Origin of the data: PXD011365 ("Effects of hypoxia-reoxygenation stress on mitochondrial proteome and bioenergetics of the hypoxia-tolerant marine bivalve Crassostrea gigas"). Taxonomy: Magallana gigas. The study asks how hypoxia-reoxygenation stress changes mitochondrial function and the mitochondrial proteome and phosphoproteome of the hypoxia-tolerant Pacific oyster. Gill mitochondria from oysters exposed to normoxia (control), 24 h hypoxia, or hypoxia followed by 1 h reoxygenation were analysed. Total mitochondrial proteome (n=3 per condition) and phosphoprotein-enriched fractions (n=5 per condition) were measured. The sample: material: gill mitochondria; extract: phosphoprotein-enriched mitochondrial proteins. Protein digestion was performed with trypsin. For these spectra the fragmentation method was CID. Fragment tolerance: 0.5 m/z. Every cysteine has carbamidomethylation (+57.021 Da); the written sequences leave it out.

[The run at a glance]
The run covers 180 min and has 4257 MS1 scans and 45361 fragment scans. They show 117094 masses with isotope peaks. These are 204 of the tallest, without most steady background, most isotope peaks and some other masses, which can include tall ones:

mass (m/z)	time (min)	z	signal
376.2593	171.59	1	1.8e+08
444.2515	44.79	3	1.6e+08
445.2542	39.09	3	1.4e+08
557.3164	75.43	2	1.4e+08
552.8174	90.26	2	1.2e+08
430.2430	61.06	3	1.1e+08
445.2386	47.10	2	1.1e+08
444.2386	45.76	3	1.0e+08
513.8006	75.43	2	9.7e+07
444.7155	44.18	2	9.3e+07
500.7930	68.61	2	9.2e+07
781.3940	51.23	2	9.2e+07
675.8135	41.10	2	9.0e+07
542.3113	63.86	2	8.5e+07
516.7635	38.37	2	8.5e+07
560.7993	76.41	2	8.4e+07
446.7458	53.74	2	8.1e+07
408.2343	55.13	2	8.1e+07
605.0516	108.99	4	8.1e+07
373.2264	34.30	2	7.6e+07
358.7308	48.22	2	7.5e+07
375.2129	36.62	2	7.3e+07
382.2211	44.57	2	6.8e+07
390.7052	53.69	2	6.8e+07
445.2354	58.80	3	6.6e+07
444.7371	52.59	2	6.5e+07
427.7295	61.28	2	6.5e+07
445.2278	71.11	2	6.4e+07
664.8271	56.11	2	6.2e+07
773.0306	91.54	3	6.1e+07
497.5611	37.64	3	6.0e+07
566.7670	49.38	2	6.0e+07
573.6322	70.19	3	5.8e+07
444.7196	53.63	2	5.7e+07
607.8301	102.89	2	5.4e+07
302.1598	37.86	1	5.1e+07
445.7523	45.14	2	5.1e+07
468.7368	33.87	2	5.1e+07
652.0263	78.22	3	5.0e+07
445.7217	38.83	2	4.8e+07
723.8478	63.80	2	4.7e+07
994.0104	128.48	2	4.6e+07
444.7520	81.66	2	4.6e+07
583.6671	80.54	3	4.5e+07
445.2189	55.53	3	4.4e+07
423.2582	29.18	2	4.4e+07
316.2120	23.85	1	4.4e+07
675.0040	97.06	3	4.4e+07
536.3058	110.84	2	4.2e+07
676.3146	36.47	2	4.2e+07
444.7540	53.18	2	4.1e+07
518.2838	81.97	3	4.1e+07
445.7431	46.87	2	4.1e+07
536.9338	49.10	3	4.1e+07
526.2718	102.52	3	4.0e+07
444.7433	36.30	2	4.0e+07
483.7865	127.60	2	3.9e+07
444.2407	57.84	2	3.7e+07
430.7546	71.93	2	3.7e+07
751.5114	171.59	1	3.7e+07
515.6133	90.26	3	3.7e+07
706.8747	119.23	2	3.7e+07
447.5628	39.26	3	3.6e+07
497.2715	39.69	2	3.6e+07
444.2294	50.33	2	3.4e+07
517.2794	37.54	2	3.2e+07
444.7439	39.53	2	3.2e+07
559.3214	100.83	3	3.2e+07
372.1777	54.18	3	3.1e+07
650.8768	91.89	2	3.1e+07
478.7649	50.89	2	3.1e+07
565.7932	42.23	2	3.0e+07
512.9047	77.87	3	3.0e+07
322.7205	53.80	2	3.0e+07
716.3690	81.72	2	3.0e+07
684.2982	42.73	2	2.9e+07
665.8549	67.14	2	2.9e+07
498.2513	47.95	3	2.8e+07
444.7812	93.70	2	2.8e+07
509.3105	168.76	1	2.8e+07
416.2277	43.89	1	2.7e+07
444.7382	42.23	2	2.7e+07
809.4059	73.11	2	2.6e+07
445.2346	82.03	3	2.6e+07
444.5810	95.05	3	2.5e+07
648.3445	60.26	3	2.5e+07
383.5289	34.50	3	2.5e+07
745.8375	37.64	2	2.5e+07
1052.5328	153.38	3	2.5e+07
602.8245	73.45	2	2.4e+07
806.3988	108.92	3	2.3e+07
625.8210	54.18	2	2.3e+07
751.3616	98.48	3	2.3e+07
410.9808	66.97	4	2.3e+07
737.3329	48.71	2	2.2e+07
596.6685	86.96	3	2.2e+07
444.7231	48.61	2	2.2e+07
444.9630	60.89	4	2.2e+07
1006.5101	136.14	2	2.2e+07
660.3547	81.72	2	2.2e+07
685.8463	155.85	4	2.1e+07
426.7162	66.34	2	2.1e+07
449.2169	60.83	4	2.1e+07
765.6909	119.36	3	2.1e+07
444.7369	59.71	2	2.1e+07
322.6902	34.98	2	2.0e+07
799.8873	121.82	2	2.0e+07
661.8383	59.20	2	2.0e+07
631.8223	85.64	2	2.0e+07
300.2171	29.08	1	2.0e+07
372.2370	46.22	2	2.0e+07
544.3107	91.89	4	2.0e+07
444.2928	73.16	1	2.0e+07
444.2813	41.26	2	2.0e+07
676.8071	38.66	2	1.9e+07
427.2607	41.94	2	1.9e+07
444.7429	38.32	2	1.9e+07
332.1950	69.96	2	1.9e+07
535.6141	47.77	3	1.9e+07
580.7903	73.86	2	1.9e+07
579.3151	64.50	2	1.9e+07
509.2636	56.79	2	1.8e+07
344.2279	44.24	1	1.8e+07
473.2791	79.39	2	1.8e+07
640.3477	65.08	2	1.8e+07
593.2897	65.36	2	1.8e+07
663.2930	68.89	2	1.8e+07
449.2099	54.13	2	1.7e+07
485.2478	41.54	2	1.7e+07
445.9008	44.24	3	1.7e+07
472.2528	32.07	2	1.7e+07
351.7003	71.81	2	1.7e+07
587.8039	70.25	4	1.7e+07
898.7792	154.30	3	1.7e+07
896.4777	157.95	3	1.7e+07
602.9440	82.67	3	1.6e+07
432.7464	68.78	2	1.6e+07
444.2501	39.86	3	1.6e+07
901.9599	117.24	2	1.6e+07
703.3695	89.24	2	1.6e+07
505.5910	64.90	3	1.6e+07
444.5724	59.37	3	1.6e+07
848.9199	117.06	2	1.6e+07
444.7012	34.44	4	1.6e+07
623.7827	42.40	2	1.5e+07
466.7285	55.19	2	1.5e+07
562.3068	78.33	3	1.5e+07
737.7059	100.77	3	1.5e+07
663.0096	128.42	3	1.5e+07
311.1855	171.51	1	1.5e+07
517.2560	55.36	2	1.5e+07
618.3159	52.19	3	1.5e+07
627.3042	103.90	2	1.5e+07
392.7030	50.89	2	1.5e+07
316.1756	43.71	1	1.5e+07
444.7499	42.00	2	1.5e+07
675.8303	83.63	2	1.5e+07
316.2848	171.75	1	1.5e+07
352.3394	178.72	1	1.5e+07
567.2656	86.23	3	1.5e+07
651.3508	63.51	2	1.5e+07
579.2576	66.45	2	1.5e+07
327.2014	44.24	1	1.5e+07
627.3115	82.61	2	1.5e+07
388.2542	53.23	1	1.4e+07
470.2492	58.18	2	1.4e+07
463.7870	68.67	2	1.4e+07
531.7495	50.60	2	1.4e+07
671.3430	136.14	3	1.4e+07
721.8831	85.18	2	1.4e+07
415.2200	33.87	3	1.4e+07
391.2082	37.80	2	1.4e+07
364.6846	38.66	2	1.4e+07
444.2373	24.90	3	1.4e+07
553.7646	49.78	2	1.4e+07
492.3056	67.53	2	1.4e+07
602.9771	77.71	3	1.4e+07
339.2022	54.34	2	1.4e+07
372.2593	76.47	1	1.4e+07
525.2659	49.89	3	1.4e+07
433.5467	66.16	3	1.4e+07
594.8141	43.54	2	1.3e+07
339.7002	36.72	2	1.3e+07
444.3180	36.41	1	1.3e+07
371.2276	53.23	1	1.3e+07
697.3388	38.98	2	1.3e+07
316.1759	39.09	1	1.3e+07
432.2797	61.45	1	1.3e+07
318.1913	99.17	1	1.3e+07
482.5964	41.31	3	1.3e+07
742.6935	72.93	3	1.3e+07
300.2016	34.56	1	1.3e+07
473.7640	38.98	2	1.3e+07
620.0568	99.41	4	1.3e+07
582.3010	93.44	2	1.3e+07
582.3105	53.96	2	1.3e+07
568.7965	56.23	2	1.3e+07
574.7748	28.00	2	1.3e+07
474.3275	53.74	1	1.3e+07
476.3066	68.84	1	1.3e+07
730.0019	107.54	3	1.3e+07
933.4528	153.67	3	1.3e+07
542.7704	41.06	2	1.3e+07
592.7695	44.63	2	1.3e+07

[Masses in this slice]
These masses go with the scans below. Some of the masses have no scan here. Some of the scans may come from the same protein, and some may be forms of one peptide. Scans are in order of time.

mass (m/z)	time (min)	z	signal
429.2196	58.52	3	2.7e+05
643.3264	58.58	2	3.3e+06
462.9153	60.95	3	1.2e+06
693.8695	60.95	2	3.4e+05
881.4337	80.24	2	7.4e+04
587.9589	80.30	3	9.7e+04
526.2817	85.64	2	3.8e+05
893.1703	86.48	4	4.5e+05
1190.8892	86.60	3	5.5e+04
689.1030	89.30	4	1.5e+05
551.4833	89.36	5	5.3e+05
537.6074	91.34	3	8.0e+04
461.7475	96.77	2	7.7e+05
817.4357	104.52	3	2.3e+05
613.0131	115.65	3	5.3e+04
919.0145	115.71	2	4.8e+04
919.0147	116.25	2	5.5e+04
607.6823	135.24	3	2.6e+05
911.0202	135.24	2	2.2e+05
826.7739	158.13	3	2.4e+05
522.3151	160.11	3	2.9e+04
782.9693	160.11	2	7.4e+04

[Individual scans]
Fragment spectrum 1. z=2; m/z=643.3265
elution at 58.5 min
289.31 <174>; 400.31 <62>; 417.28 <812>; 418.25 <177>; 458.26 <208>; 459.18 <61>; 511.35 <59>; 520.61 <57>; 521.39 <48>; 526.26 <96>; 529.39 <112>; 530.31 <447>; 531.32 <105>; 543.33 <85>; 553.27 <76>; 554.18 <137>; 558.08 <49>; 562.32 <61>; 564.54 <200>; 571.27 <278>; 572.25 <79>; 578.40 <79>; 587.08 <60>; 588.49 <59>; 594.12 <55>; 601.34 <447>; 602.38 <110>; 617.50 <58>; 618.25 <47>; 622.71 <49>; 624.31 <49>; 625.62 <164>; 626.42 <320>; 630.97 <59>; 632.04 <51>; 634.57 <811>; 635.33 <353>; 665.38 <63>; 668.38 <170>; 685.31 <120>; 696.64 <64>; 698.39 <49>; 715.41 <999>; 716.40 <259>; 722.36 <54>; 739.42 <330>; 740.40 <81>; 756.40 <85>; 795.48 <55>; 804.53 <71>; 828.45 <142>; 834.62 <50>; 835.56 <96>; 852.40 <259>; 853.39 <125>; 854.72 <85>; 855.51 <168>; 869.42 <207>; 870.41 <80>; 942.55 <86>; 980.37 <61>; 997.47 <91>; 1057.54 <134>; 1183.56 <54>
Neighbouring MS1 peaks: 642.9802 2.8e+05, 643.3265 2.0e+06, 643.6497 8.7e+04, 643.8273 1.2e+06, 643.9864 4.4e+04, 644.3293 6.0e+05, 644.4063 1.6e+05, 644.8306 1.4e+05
Fragment annotation:
* 289.31 = y2
* 417.28 = y3
* 418.25 = y3 M+1
* 458.26 = b4
* 459.18 = b4 M+1
* 529.39 = y9²⁺
* 530.31 = y4
* 531.32 = y4 M+1
* 553.27 = b5-H2O
* 554.18 = b5-NH3
* 571.27 = b5
* 572.25 = b5 M+1
* 601.34 = y5
* 602.38 = y5 M+1
* 634.57 = precursor-H2O²⁺
* 668.38 = b6-NH3
* 685.31 = b6
* 698.39 = y6-NH3
* 715.41 = y6
* 716.40 = y6 M+1
* 756.40 = b7
* 828.45 = y7
* 852.40 = b8-NH3
* 853.39 = b8-NH3 M+1
* 869.42 = b8
* 870.41 = b8 M+1
* 942.55 = y8
* 997.47 = b9
* 1057.54 = y9
Candidates, best first:
1. IDDNLNAIQNR, confident

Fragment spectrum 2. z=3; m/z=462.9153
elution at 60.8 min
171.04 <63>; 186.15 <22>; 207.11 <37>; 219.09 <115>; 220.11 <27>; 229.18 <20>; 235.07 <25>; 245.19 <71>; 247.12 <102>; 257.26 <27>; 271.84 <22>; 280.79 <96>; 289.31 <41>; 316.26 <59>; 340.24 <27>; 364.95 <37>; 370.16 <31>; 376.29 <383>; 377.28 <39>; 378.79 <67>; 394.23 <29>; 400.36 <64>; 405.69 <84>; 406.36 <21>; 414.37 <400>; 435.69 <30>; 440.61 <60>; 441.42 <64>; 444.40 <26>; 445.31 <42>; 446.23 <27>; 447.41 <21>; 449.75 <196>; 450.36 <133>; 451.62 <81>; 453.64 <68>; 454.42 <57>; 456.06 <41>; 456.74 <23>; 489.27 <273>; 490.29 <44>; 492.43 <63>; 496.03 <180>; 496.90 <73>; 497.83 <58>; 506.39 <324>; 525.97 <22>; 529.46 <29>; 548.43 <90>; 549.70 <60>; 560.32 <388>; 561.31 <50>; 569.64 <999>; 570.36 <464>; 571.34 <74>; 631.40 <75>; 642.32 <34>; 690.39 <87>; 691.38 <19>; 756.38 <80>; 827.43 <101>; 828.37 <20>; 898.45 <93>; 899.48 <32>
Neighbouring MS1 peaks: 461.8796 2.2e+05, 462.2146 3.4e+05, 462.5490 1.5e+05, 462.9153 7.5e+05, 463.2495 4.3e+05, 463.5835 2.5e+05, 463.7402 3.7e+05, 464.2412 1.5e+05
Fragment annotation:
* 186.15 = b2
* 245.19 = y4²⁺
* 280.79 = y5²⁺
* 289.31 = y2
* 316.26 = y6²⁺
* 376.29 = y3
* 377.28 = y3 M+1
* 378.79 = b7²⁺
* 405.69 = b8-NH3²⁺ or b8-H2O²⁺
* 414.37 = b8²⁺
* 449.75 = b9²⁺
* 489.27 = y4
* 490.29 = y4 M+1
* 506.39 = b10²⁺
* 560.32 = y5
* 561.31 = y5 M+1
* 631.40 = y6
* 756.38 = b7
* 827.43 = b8
* 828.37 = b8 M+1
* 898.45 = b9
* 899.48 = b9 M+1
Candidates, best first:
1. GKIDDNLAAISNR, confident

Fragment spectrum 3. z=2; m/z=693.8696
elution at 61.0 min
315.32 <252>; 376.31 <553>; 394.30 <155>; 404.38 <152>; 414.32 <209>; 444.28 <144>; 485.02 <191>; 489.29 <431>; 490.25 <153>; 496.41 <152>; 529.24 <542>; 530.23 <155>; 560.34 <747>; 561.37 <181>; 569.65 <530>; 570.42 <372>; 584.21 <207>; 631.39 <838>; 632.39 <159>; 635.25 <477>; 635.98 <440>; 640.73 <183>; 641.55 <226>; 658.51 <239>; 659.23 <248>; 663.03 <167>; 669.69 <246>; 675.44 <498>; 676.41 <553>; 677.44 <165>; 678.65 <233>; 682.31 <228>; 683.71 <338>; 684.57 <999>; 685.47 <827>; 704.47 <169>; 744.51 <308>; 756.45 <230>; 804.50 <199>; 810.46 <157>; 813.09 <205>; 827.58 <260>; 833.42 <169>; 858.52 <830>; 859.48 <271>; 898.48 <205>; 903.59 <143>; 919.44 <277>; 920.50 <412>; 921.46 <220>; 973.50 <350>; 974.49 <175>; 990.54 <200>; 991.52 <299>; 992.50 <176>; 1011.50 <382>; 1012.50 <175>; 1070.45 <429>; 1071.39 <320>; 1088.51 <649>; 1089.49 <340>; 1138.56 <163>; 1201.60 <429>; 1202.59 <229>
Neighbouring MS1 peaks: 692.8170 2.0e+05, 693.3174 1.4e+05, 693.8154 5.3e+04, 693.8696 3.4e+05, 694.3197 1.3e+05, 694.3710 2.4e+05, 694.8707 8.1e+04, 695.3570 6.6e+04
The same neutral mass as scan 2, at another charge and at about the same time. Shared peaks include scan 2's b7, b8, b9, y3, y4, y5 and y6.
Fragment annotation:
* 376.31 = y3
* 414.32 = b4
* 489.29 = y4
* 490.25 = y4 M+1
* 529.24 = b5
* 530.23 = b5 M+1
* 560.34 = y5
* 561.37 = y5 M+1
* 631.39 = y6
* 632.39 = y6 M+1
* 684.57 = precursor-H2O²⁺
* 744.51 = y7
* 756.45 = b7
* 810.46 = b8-NH3
* 827.58 = b8
* 858.52 = y8
* 859.48 = y8 M+1
* 898.48 = b9
* 973.50 = y9
* 974.49 = y9 M+1
* 1011.50 = b10
* 1012.50 = b10 M+1
* 1088.51 = y10
* 1089.49 = y10 M+1
* 1201.60 = y11
* 1202.59 = y11 M+1
Candidates, best first:
1. GKIDDNLAAISNR, confident

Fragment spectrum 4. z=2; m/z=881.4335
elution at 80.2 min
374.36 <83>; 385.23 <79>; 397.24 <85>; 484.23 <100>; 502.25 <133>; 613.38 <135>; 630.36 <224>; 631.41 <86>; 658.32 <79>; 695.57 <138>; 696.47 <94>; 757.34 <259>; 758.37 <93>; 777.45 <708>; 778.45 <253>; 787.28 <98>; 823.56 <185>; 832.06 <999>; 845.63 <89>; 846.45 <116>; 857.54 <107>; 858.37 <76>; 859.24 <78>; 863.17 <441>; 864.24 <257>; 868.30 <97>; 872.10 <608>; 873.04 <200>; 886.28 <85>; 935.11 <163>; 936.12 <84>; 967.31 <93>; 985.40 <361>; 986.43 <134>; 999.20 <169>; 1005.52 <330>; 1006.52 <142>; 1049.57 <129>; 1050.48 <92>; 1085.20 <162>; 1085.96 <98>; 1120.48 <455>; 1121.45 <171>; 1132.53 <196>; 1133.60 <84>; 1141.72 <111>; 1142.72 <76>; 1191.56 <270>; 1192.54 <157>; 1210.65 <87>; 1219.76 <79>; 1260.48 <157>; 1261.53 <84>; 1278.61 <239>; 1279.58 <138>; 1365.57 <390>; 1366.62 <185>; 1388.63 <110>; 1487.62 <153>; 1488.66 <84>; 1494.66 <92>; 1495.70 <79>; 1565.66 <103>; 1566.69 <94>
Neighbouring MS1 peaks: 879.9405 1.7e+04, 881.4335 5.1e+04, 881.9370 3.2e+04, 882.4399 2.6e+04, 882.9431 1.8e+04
Fragment annotation:
* 374.36 = y3
* 397.24 = b4
* 484.23 = b5
* 502.25 = y4
* 613.38 = y5-NH3
* 630.36 = y5
* 631.41 = y5 M+1
* 757.34 = b8
* 758.37 = b8 M+1
* 777.45 = y6
* 778.45 = y6 M+1
* 832.06 = y15²⁺
* 868.30 = b9-H2O
* 872.10 = precursor-H2O²⁺
* 886.28 = b9
* 967.31 = b10-H2O
* 985.40 = b10
* 986.43 = b10 M+1
* 1005.52 = y8
* 1006.52 = y8 M+1
* 1120.48 = y9
* 1121.45 = y9 M+1
* 1132.53 = b11
* 1133.60 = b11 M+1
* 1191.56 = y10
* 1192.54 = y10 M+1
* 1260.48 = b12
* 1261.53 = b12 M+1
* 1278.61 = y11
* 1279.58 = y11 M+1
* 1365.57 = y12
* 1366.62 = y12 M+1
* 1388.63 = b13
* 1487.62 = b14
* 1488.66 = b14 M+1
* 1494.66 = y13
* 1495.70 = y13 M+1
* 1565.66 = y14
* 1566.69 = y14 M+1
Candidates, best first:
1. VPAESSADEVFQQVQK, confident

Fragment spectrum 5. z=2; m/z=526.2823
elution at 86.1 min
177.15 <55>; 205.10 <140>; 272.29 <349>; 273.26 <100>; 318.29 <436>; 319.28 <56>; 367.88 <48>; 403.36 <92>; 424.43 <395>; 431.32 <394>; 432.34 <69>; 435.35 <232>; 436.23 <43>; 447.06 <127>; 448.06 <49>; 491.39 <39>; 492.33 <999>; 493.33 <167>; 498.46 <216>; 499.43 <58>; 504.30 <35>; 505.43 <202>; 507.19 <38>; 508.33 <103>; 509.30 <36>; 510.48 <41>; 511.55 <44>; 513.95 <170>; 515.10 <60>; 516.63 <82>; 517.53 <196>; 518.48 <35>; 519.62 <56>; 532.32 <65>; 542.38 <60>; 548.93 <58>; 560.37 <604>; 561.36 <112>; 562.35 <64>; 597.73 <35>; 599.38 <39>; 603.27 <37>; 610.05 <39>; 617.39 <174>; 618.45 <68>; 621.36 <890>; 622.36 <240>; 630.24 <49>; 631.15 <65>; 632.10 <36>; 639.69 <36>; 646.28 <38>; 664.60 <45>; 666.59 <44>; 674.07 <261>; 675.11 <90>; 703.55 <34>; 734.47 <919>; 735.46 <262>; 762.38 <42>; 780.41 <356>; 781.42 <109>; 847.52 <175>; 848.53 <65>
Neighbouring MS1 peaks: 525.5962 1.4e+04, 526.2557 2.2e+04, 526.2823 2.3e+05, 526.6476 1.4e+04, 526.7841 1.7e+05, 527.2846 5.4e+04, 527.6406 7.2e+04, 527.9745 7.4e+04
Fragment annotation:
* 177.15 = a2
* 205.10 = b2
* 272.29 = y2
* 318.29 = b3
* 403.36 = a4
* 424.43 = y7²⁺
* 431.32 = b4
* 432.34 = b4 M+1
* 435.35 = y3
* 436.23 = y3 M+1
* 492.33 = y4
* 493.33 = y4 M+1
* 517.53 = precursor-H2O²⁺
* 542.38 = b5-H2O
* 560.37 = b5
* 561.36 = b5 M+1
* 599.38 = b6-H2O
* 603.27 = y5-H2O
* 617.39 = b6
* 618.45 = b6 M+1
* 621.36 = y5
* 622.36 = y5 M+1
* 734.47 = y6
* 735.46 = y6 M+1
* 762.38 = b7-H2O
* 780.41 = b7
* 781.42 = b7 M+1
* 847.52 = y7
* 848.53 = y7 M+1
Candidates, best first:
1. GFIIEGYPR, confident

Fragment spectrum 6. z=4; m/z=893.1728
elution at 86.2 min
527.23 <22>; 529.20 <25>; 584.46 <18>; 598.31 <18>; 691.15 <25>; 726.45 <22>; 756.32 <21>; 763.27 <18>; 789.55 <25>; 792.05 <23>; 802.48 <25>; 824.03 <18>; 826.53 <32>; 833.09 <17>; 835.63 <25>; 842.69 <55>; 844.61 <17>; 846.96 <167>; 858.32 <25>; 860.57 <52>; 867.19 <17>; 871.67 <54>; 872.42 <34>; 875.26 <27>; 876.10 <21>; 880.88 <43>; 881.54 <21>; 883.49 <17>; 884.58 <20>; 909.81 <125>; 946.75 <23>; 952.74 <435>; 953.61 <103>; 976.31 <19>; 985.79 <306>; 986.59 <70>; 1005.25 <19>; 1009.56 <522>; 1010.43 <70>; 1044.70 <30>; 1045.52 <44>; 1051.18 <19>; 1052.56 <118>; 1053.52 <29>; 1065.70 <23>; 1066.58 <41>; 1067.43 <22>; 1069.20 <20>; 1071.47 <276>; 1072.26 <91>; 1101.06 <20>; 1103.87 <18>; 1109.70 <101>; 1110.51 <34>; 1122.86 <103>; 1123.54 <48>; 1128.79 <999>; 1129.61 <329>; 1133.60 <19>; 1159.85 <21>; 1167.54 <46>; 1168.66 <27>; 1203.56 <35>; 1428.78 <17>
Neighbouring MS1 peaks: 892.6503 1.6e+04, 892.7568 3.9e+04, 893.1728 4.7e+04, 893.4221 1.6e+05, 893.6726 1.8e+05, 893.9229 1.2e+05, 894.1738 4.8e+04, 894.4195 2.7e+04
Fragment annotation:
* 527.23 = b6-H2O
* 726.45 = y7
* 909.81 = y27³⁺
* 952.74 = y28³⁺
* 985.79 = y29³⁺
* 1009.56 = y10
* 1010.43 = y10 M+1
* 1052.56 = y31³⁺
* 1066.58 = y11
* 1067.43 = y11 M+1
* 1069.20 = y22²⁺
* 1071.47 = y32³⁺
* 1109.70 = y33³⁺
* 1128.79 = y34³⁺
* 1167.54 = y12
* 1168.66 = y12 M+1
Candidates, best first:
1. SVGDGEAVEFDVVEGEKGNEAANVTGPEGAHVQGSK, confident

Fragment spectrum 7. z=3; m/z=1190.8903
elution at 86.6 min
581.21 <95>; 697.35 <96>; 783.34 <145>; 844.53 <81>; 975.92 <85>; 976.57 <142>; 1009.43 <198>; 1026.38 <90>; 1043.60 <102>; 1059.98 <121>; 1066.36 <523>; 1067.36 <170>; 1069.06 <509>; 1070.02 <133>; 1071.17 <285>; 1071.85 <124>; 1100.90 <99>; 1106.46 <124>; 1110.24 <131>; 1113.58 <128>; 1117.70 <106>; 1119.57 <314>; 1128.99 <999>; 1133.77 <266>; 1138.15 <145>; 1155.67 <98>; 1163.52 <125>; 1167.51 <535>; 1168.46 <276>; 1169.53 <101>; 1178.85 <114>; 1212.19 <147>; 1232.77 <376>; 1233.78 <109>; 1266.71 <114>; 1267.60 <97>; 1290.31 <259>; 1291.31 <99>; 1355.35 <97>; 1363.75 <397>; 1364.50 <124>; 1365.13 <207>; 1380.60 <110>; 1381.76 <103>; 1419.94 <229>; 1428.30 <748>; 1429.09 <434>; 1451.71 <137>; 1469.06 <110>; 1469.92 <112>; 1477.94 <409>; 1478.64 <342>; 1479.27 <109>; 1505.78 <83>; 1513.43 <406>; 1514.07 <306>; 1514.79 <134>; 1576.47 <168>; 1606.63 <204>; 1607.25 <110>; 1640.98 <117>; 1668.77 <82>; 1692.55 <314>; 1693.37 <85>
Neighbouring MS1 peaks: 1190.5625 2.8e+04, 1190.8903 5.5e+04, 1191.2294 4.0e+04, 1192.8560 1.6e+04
Fragment annotation:
* 697.35 = b8-H2O
* 783.34 = y8
* 975.92 = y20²⁺
* 1009.43 = y10
* 1059.98 = b21²⁺ or y22-H2O²⁺
* 1066.36 = y11
* 1067.36 = y11 M+1
* 1069.06 = y22²⁺
* 1106.46 = b11
* 1133.77 = y23²⁺
* 1167.51 = y12
* 1168.46 = y12 M+1
* 1232.77 = y25²⁺
* 1266.71 = y13
* 1267.60 = y13 M+1
* 1290.31 = y26²⁺
* 1363.75 = y27²⁺
* 1380.60 = y14
* 1381.76 = y14 M+1
* 1428.30 = y28²⁺
* 1451.71 = y15
* 1477.94 = y29²⁺
* 1513.43 = y30²⁺
* 1576.47 = b32²⁺
* 1606.63 = y32²⁺
* 1668.77 = b34²⁺
* 1692.55 = y34²⁺
Candidates, best first:
1. SVGDGEAVEFDVVEGEKGNEAANVTGPEGAHVQGSK via the M+1 peak, confident

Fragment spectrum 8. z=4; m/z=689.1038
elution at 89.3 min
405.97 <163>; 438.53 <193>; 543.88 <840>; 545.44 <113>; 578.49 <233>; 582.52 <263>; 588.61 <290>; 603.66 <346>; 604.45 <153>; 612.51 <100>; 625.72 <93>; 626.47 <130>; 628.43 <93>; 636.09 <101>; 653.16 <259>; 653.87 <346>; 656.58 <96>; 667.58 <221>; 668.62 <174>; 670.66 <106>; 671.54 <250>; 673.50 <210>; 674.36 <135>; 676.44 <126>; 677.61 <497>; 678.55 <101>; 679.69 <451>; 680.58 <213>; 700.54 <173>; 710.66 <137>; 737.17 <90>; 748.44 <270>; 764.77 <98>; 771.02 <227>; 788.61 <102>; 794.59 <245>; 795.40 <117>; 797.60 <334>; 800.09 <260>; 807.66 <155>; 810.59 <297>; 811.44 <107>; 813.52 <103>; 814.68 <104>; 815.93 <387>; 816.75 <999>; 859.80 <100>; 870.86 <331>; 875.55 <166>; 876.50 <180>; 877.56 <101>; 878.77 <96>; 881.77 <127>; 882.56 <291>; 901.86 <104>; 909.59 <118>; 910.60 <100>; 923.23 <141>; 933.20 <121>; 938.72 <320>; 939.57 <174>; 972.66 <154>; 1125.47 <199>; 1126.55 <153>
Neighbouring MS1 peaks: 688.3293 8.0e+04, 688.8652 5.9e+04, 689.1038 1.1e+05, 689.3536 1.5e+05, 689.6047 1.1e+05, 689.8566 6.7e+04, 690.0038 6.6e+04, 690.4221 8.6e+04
Fragment annotation:
* 405.97 = y7²⁺
* 543.88 = y14³⁺
* 545.44 = y5
* 636.09 = y11²⁺
* 673.50 = y6
* 677.61 = b12²⁺
* 700.54 = y12²⁺
* 764.77 = y13²⁺
* 800.09 = b14²⁺
* 810.59 = y7
* 811.44 = y7 M+1
* 870.86 = y22³⁺
* 909.59 = y8
* 923.23 = b16²⁺
* 972.66 = b17²⁺
* 1125.47 = b10
* 1126.55 = b10 M+1
Candidates, best first:
1. SGYGFINRDDTKEDVFVHQTAIIK, confident

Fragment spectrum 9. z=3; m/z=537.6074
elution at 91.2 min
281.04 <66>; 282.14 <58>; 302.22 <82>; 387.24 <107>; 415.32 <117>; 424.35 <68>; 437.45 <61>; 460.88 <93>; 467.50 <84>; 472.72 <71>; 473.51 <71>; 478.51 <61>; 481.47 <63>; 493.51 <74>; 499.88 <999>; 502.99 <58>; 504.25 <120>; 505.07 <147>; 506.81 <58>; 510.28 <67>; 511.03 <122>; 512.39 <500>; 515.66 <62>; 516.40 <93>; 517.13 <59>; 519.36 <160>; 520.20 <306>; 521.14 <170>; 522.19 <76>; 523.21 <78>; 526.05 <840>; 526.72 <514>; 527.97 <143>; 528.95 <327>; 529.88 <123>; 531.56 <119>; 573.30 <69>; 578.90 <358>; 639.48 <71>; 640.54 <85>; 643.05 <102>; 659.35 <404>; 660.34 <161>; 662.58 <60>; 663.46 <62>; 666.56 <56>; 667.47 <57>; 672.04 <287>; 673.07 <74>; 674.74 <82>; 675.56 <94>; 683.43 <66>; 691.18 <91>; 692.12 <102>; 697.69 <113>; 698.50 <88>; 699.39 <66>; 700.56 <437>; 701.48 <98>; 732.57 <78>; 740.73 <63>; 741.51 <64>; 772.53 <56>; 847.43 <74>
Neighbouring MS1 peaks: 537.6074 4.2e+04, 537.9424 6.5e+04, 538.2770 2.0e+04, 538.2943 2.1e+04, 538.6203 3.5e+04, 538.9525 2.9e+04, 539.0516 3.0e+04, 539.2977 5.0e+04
Fragment annotation:
* 460.88 = y8²⁺
* 467.50 = y12³⁺
* 499.88 = y13³⁺
* 516.40 = y4
* 520.20 = b9²⁺
* 573.30 = y5
* 578.90 = y10²⁺
* 672.04 = y11²⁺
* 700.56 = y12²⁺
Candidates, best first:
1. NPGWVHLSM(ox)GDLLR, probable

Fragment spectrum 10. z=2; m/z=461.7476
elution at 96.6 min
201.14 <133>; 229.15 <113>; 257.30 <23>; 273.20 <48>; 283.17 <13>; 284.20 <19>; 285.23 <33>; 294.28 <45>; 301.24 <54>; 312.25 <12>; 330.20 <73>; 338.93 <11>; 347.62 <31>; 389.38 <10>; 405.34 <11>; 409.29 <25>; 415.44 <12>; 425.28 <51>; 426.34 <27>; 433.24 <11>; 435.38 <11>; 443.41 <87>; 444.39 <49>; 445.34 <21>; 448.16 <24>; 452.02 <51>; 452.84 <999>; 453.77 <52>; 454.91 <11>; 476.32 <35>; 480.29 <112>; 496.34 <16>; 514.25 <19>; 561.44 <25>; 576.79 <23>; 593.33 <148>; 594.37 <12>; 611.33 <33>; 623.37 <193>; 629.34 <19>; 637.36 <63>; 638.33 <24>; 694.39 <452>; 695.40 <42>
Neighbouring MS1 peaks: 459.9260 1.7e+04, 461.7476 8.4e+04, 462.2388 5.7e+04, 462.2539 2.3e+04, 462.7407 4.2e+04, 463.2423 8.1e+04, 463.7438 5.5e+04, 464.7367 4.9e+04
Fragment annotation:
* 201.14 = a2
* 229.15 = b2
* 294.28 = y2
* 330.20 = b3
* 409.29 = y3
* 425.28 = b4-H2O
* 443.41 = b4
* 452.84 = precursor-H2O²⁺
* 480.29 = y4
* 593.33 = y5
* 594.37 = y5 M+1
* 611.33 = b6-H2O
* 629.34 = b6
* 694.39 = y6
* 695.40 = y6 M+1
Candidates, best first:
1. DLTIADFK, confident

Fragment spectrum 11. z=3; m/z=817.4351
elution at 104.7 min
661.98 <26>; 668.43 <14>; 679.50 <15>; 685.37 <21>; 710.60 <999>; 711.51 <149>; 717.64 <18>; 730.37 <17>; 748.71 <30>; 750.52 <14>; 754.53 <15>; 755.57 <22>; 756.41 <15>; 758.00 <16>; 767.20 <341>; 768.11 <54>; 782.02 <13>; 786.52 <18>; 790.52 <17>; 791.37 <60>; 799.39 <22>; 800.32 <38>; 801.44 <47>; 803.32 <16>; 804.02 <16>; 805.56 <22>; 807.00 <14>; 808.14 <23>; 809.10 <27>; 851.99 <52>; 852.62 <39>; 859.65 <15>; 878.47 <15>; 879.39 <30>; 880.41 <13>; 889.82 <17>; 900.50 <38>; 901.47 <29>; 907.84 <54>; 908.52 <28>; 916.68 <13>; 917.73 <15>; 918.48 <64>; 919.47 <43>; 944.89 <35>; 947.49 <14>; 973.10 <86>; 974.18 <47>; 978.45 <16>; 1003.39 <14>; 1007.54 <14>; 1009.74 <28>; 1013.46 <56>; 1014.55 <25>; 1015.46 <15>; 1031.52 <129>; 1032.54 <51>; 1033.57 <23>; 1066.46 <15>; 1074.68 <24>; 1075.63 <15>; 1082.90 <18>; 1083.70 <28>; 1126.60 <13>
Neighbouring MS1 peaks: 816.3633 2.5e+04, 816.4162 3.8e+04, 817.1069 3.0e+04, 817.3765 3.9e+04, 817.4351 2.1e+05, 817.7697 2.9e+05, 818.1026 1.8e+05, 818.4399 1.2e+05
Fragment annotation:
* 710.60 = y13²⁺ or b14²⁺
* 767.20 = y14²⁺
* 799.39 = y7-H2O
* 851.99 = y16²⁺
* 918.48 = b9
* 919.47 = b9 M+1
* 1031.52 = y9 or b10
Candidates, best first:
1. SVVFADEAVIPPPPTIVNKDEGR, probable

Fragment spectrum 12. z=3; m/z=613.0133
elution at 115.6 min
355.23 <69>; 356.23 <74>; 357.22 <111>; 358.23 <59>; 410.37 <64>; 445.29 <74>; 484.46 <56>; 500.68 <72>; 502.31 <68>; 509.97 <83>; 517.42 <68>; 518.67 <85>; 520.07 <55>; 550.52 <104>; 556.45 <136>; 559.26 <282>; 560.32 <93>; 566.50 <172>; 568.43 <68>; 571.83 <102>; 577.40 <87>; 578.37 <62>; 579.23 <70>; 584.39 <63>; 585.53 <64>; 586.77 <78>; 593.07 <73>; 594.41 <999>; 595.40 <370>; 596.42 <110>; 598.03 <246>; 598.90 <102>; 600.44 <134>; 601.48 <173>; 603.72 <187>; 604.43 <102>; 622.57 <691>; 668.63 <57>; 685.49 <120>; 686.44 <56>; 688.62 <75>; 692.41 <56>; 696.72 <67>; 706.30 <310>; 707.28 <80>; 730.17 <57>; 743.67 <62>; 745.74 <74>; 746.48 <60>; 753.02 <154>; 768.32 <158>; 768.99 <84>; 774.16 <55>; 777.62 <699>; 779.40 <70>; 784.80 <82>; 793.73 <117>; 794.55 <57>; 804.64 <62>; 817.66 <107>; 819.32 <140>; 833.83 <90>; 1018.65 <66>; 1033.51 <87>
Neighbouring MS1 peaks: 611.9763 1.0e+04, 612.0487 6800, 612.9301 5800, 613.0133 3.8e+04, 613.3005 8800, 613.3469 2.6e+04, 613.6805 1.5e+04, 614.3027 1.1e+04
Fragment annotation:
* 410.37 = y9²⁺
* 445.29 = y5
* 502.31 = y6
* 509.97 = b10²⁺
* 517.42 = y11²⁺
* 559.26 = y7
* 560.32 = y7 M+1
* 566.50 = b11²⁺
* 577.40 = b6-NH3
* 594.41 = b6
* 595.40 = b6 M+1
* 622.57 = y13²⁺
* 706.30 = y8
* 707.28 = y8 M+1
* 774.16 = b16²⁺
* 777.62 = y16²⁺
* 804.64 = b8
* 817.66 = b17²⁺
* 819.32 = y9
* 833.83 = y17²⁺
* 1018.65 = b10
* 1033.51 = y11
Candidates, best first:
1. AVLPNVPITLIM(ox)GGPGSGK, confident

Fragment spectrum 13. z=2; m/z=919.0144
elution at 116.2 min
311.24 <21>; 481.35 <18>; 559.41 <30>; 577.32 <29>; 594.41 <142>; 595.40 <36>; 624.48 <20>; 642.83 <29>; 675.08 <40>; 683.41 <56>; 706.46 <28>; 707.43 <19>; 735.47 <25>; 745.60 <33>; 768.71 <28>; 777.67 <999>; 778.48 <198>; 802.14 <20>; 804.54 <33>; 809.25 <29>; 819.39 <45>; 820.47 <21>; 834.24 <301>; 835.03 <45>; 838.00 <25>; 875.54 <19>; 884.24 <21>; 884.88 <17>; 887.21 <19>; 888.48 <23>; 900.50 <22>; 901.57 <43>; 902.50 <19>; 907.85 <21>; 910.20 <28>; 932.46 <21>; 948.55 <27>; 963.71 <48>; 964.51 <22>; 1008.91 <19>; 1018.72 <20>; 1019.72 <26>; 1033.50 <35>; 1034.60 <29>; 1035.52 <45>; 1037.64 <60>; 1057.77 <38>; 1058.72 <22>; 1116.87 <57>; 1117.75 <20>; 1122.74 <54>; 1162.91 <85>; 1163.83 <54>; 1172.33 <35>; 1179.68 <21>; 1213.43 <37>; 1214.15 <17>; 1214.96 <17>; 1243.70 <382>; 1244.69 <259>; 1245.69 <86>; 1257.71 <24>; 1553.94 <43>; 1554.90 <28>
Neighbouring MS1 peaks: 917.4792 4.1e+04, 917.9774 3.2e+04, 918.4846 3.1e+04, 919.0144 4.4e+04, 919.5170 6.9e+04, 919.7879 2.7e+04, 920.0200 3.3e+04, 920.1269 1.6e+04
Same neutral mass as scan 12, at another charge. Recurring here: scan 12's b8, b10, y7, y8, y9, y11, y16²⁺ and y17²⁺.
Fragment annotation:
* 559.41 = y7
* 577.32 = b6-NH3
* 594.41 = b6
* 595.40 = b6 M+1
* 706.46 = y8
* 777.67 = y16²⁺
* 804.54 = b8
* 819.39 = y9
* 820.47 = y9 M+1
* 834.24 = y17²⁺
* 888.48 = b9-NH3
* 910.20 = precursor-H2O²⁺
* 932.46 = y10
* 1018.72 = b10
* 1033.50 = y11
* 1034.60 = y11 M+1
* 1243.70 = y13
* 1244.69 = y13 M+1
* 1553.94 = y16
* 1554.90 = y16 M+1
Candidates, best first:
1. AVLPNVPITLIM(ox)GGPGSGK, probable

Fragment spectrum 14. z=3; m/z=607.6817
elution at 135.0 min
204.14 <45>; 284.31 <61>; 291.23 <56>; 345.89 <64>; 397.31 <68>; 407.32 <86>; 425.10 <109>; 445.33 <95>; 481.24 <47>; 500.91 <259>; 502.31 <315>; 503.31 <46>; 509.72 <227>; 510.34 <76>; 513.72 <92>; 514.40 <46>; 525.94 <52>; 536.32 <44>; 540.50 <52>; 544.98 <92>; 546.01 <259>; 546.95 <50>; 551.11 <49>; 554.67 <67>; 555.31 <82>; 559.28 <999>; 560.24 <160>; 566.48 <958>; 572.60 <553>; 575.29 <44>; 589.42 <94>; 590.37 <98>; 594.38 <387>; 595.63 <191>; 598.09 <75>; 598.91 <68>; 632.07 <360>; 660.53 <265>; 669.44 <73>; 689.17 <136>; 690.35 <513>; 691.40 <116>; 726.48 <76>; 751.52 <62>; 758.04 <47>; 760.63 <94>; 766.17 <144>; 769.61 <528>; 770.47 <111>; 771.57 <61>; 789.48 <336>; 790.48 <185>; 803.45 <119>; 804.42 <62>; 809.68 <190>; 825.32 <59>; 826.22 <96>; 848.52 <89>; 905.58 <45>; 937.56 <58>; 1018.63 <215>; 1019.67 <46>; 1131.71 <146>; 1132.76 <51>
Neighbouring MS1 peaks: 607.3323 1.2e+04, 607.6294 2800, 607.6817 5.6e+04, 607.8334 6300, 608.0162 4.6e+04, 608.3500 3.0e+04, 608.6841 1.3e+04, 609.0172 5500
Relative to scan 13, the neutral mass is about 15.99 Da lighter. Shared peaks include scan 13's b6, b10 and y7. Moved by the same mass, divided by the ion's charge: that scan's y8 to 690.35, y9 to 803.45, y16²⁺ to 769.61, y17²⁺ to 826.22.
Fragment annotation:
* 204.14 = y2
* 284.31 = b3
* 291.23 = y3
* 445.33 = y5
* 502.31 = y6
* 503.31 = y6 M+1
* 509.72 = b10²⁺ or y11²⁺
* 559.28 = y7
* 560.24 = y7 M+1
* 566.48 = b11²⁺
* 594.38 = b6
* 632.07 = b12²⁺
* 660.53 = b13²⁺
* 689.17 = b14²⁺
* 690.35 = y8
* 760.63 = y16-H2O²⁺
* 766.17 = b16²⁺
* 769.61 = y16²⁺
* 803.45 = y9
* 809.68 = b17²⁺
* 826.22 = y17²⁺
* 905.58 = b9
* 1018.63 = b10
* 1019.67 = b10 M+1
* 1131.71 = b11
* 1132.76 = b11 M+1
Candidates, best first:
1. AVLPNVPITLIMGGPGSGK, confident

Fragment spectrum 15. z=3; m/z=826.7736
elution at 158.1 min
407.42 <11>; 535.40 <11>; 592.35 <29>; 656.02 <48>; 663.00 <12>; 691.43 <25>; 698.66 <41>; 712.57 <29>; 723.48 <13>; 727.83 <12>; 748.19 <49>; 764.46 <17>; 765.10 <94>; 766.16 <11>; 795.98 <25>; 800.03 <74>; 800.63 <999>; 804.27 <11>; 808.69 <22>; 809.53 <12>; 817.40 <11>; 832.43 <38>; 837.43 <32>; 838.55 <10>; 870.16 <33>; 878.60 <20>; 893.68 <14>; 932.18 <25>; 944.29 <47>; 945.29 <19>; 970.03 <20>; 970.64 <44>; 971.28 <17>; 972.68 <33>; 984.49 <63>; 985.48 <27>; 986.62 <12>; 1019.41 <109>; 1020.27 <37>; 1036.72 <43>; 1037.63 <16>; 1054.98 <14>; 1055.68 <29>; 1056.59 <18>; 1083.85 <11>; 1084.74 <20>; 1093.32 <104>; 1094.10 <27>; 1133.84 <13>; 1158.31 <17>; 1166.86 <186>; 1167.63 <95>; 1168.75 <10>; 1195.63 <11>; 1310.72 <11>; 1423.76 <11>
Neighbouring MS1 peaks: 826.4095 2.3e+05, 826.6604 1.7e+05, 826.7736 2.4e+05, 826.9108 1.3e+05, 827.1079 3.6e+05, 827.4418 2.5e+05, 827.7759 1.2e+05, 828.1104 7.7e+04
Fragment annotation:
* 592.35 = y5
* 656.02 = b12²⁺
* 712.57 = b13²⁺
* 748.19 = b14²⁺
* 944.29 = b17²⁺
* 972.68 = b18²⁺
* 984.49 = y8
* 985.48 = y8 M+1
* 1036.72 = b19²⁺
* 1055.68 = y9
* 1056.59 = y9 M+1
* 1093.32 = b20²⁺
* 1166.86 = b21²⁺
* 1195.63 = b11
* 1310.72 = b12
* 1423.76 = b13
Candidates, best first:
1. LVVVDGDRDILDIAFNMGQIFK, confident

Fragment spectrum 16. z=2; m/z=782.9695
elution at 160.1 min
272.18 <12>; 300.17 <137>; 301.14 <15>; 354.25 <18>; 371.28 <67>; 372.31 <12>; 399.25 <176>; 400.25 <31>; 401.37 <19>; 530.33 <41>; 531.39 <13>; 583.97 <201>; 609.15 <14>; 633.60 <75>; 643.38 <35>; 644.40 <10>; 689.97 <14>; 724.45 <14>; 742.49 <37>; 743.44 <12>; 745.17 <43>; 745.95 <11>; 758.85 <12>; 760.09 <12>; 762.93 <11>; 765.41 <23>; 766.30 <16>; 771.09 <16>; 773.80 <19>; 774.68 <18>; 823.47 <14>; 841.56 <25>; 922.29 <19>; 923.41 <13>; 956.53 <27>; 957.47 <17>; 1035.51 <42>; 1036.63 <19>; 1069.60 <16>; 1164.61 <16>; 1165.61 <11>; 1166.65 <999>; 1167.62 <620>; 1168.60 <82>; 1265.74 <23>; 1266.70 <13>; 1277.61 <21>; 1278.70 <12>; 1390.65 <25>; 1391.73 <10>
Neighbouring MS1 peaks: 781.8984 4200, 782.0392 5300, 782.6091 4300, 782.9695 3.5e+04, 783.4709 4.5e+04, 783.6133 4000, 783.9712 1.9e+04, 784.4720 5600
Fragment annotation:
* 300.17 = b3
* 371.28 = a4
* 399.25 = b4
* 400.25 = b4 M+1
* 530.33 = y4
* 531.39 = y4 M+1
* 583.97 = y10²⁺
* 633.60 = y11²⁺
* 643.38 = y5
* 644.40 = y5 M+1
* 742.49 = y6
* 743.44 = y6 M+1
* 841.56 = y7
* 956.53 = y8
* 957.47 = y8 M+1
* 1035.51 = b10
* 1036.63 = b10 M+1
* 1164.61 = b11
* 1165.61 = b11 M+1
* 1166.65 = y10
* 1167.62 = y10 M+1
* 1265.74 = y11
* 1266.70 = y11 M+1
* 1277.61 = b12
* 1278.70 = b12 M+1
* 1390.65 = b13
* 1391.73 = b13 M+1
Candidates, best first:
1. GELVPLDVVLELLR, confident

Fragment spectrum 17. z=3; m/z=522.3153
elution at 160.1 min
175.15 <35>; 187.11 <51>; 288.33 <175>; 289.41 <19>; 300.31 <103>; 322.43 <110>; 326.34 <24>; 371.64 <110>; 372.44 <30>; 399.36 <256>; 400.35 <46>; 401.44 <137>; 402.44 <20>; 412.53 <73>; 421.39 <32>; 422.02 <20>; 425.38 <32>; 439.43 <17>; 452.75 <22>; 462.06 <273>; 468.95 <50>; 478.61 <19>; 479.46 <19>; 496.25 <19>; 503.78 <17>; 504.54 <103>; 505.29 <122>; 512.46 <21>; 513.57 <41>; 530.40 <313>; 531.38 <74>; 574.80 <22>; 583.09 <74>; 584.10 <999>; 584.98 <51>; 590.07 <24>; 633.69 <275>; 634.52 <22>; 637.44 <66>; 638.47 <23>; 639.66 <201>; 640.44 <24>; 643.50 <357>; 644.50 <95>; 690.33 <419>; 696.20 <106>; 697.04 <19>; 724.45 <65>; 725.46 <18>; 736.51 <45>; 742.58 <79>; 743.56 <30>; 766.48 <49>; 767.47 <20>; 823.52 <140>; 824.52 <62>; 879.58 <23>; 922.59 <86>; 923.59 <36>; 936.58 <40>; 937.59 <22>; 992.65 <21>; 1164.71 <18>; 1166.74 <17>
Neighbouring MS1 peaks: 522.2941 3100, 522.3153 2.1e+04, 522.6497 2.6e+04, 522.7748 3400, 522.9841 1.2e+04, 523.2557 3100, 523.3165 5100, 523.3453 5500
Same neutral mass as scan 16, at another charge and at about the same time. The peaks in common include that scan's b4, b11, y4, y5, y6, y10, y10²⁺ and y11²⁺.
Fragment annotation:
* 175.15 = y1
* 187.11 = b2
* 288.33 = y2
* 300.31 = b3
* 322.43 = y5²⁺
* 399.36 = b4
* 400.35 = b4 M+1
* 401.44 = y3
* 402.44 = y3 M+1
* 421.39 = y7²⁺
* 462.06 = b9²⁺
* 512.46 = y4-H2O
* 530.40 = y4
* 531.38 = y4 M+1
* 583.09 = b11²⁺
* 584.10 = y10²⁺
* 633.69 = y11²⁺
* 639.66 = b12²⁺
* 643.50 = y5
* 644.50 = y5 M+1
* 690.33 = y12²⁺
* 696.20 = b13²⁺
* 724.45 = b7
* 725.46 = b7 M+1
* 742.58 = y6
* 743.56 = y6 M+1
* 823.52 = b8
* 824.52 = b8 M+1
* 922.59 = b9
* 923.59 = b9 M+1
* 1164.71 = b11
* 1166.74 = y10
Candidates, best first:
1. GELVPLDVVLELLR, confident

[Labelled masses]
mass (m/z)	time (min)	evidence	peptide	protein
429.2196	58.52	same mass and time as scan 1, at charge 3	IDDNLNAIQNR	adenylate kinase (A0A8W8KNB0)
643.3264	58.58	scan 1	IDDNLNAIQNR	adenylate kinase (A0A8W8KNB0)
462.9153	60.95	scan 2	GKIDDNLAAISNR	adenylate kinase (A0A8W8KNB0)
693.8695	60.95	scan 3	GKIDDNLAAISNR	adenylate kinase (A0A8W8KNB0)
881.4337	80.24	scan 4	VPAESSADEVFQQVQK	adenylate kinase (A0A8W8KNB0)
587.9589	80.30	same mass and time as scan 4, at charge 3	VPAESSADEVFQQVQK	adenylate kinase (A0A8W8KNB0)
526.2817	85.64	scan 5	GFIIEGYPR	adenylate kinase (A0A8W8KNB0)
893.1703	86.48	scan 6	SVGDGEAVEFDVVEGEKGNEAANVTGPEGAHVQGSK	CSD domain-containing protein (A0A8W8KDA9)
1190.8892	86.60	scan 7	SVGDGEAVEFDVVEGEKGNEAANVTGPEGAHVQGSK via the M+1 peak	CSD domain-containing protein (A0A8W8KDA9)
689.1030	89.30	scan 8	SGYGFINRDDTKEDVFVHQTAIIK	CSD domain-containing protein (A0A8W8KDA9)
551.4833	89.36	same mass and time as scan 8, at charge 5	SGYGFINRDDTKEDVFVHQTAIIK	CSD domain-containing protein (A0A8W8KDA9)
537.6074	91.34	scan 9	NPGWVHLSM(ox)GDLLR	adenylate kinase (A0A8W8KNB0)
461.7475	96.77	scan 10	DLTIADFK	Tubulin-folding cofactor B (K1PF71)
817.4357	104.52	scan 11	SVVFADEAVIPPPPTIVNKDEGR	adenylate kinase (A0A8W8KNB0)
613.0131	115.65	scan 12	AVLPNVPITLIM(ox)GGPGSGK	adenylate kinase (A0A8W8KNB0)
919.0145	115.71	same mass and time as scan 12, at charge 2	AVLPNVPITLIM(ox)GGPGSGK	adenylate kinase (A0A8W8KNB0)
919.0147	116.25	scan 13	AVLPNVPITLIM(ox)GGPGSGK	adenylate kinase (A0A8W8KNB0)
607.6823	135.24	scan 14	AVLPNVPITLIMGGPGSGK	adenylate kinase (A0A8W8KNB0)
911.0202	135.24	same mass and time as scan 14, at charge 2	AVLPNVPITLIMGGPGSGK	adenylate kinase (A0A8W8KNB0)
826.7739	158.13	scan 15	LVVVDGDRDILDIAFNMGQIFK	adenylate kinase (A0A8W8KNB0)
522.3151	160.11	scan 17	GELVPLDVVLELLR	adenylate kinase (A0A8W8KNB0)
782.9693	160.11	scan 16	GELVPLDVVLELLR	adenylate kinase (A0A8W8KNB0)

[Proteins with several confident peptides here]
- Scans 1, 2, 3, 4, 5, 9, 11, 12, 13, 14, 15, 16 and 17: 9 peptides of adenylate kinase (A0A8W8KNB0, Magallana gigas). These scans cover residues 123-141, 152-165, 212-220, 260-272, 293-314, 360-382, 523-533, 653-666 and 762-777 of its 983 residues.
- Scans 6, 7 and 8: 2 peptides of CSD domain-containing protein (A0A8W8KDA9, Magallana gigas). These scans cover residues 34-57 and 66-101 of its 268 residues.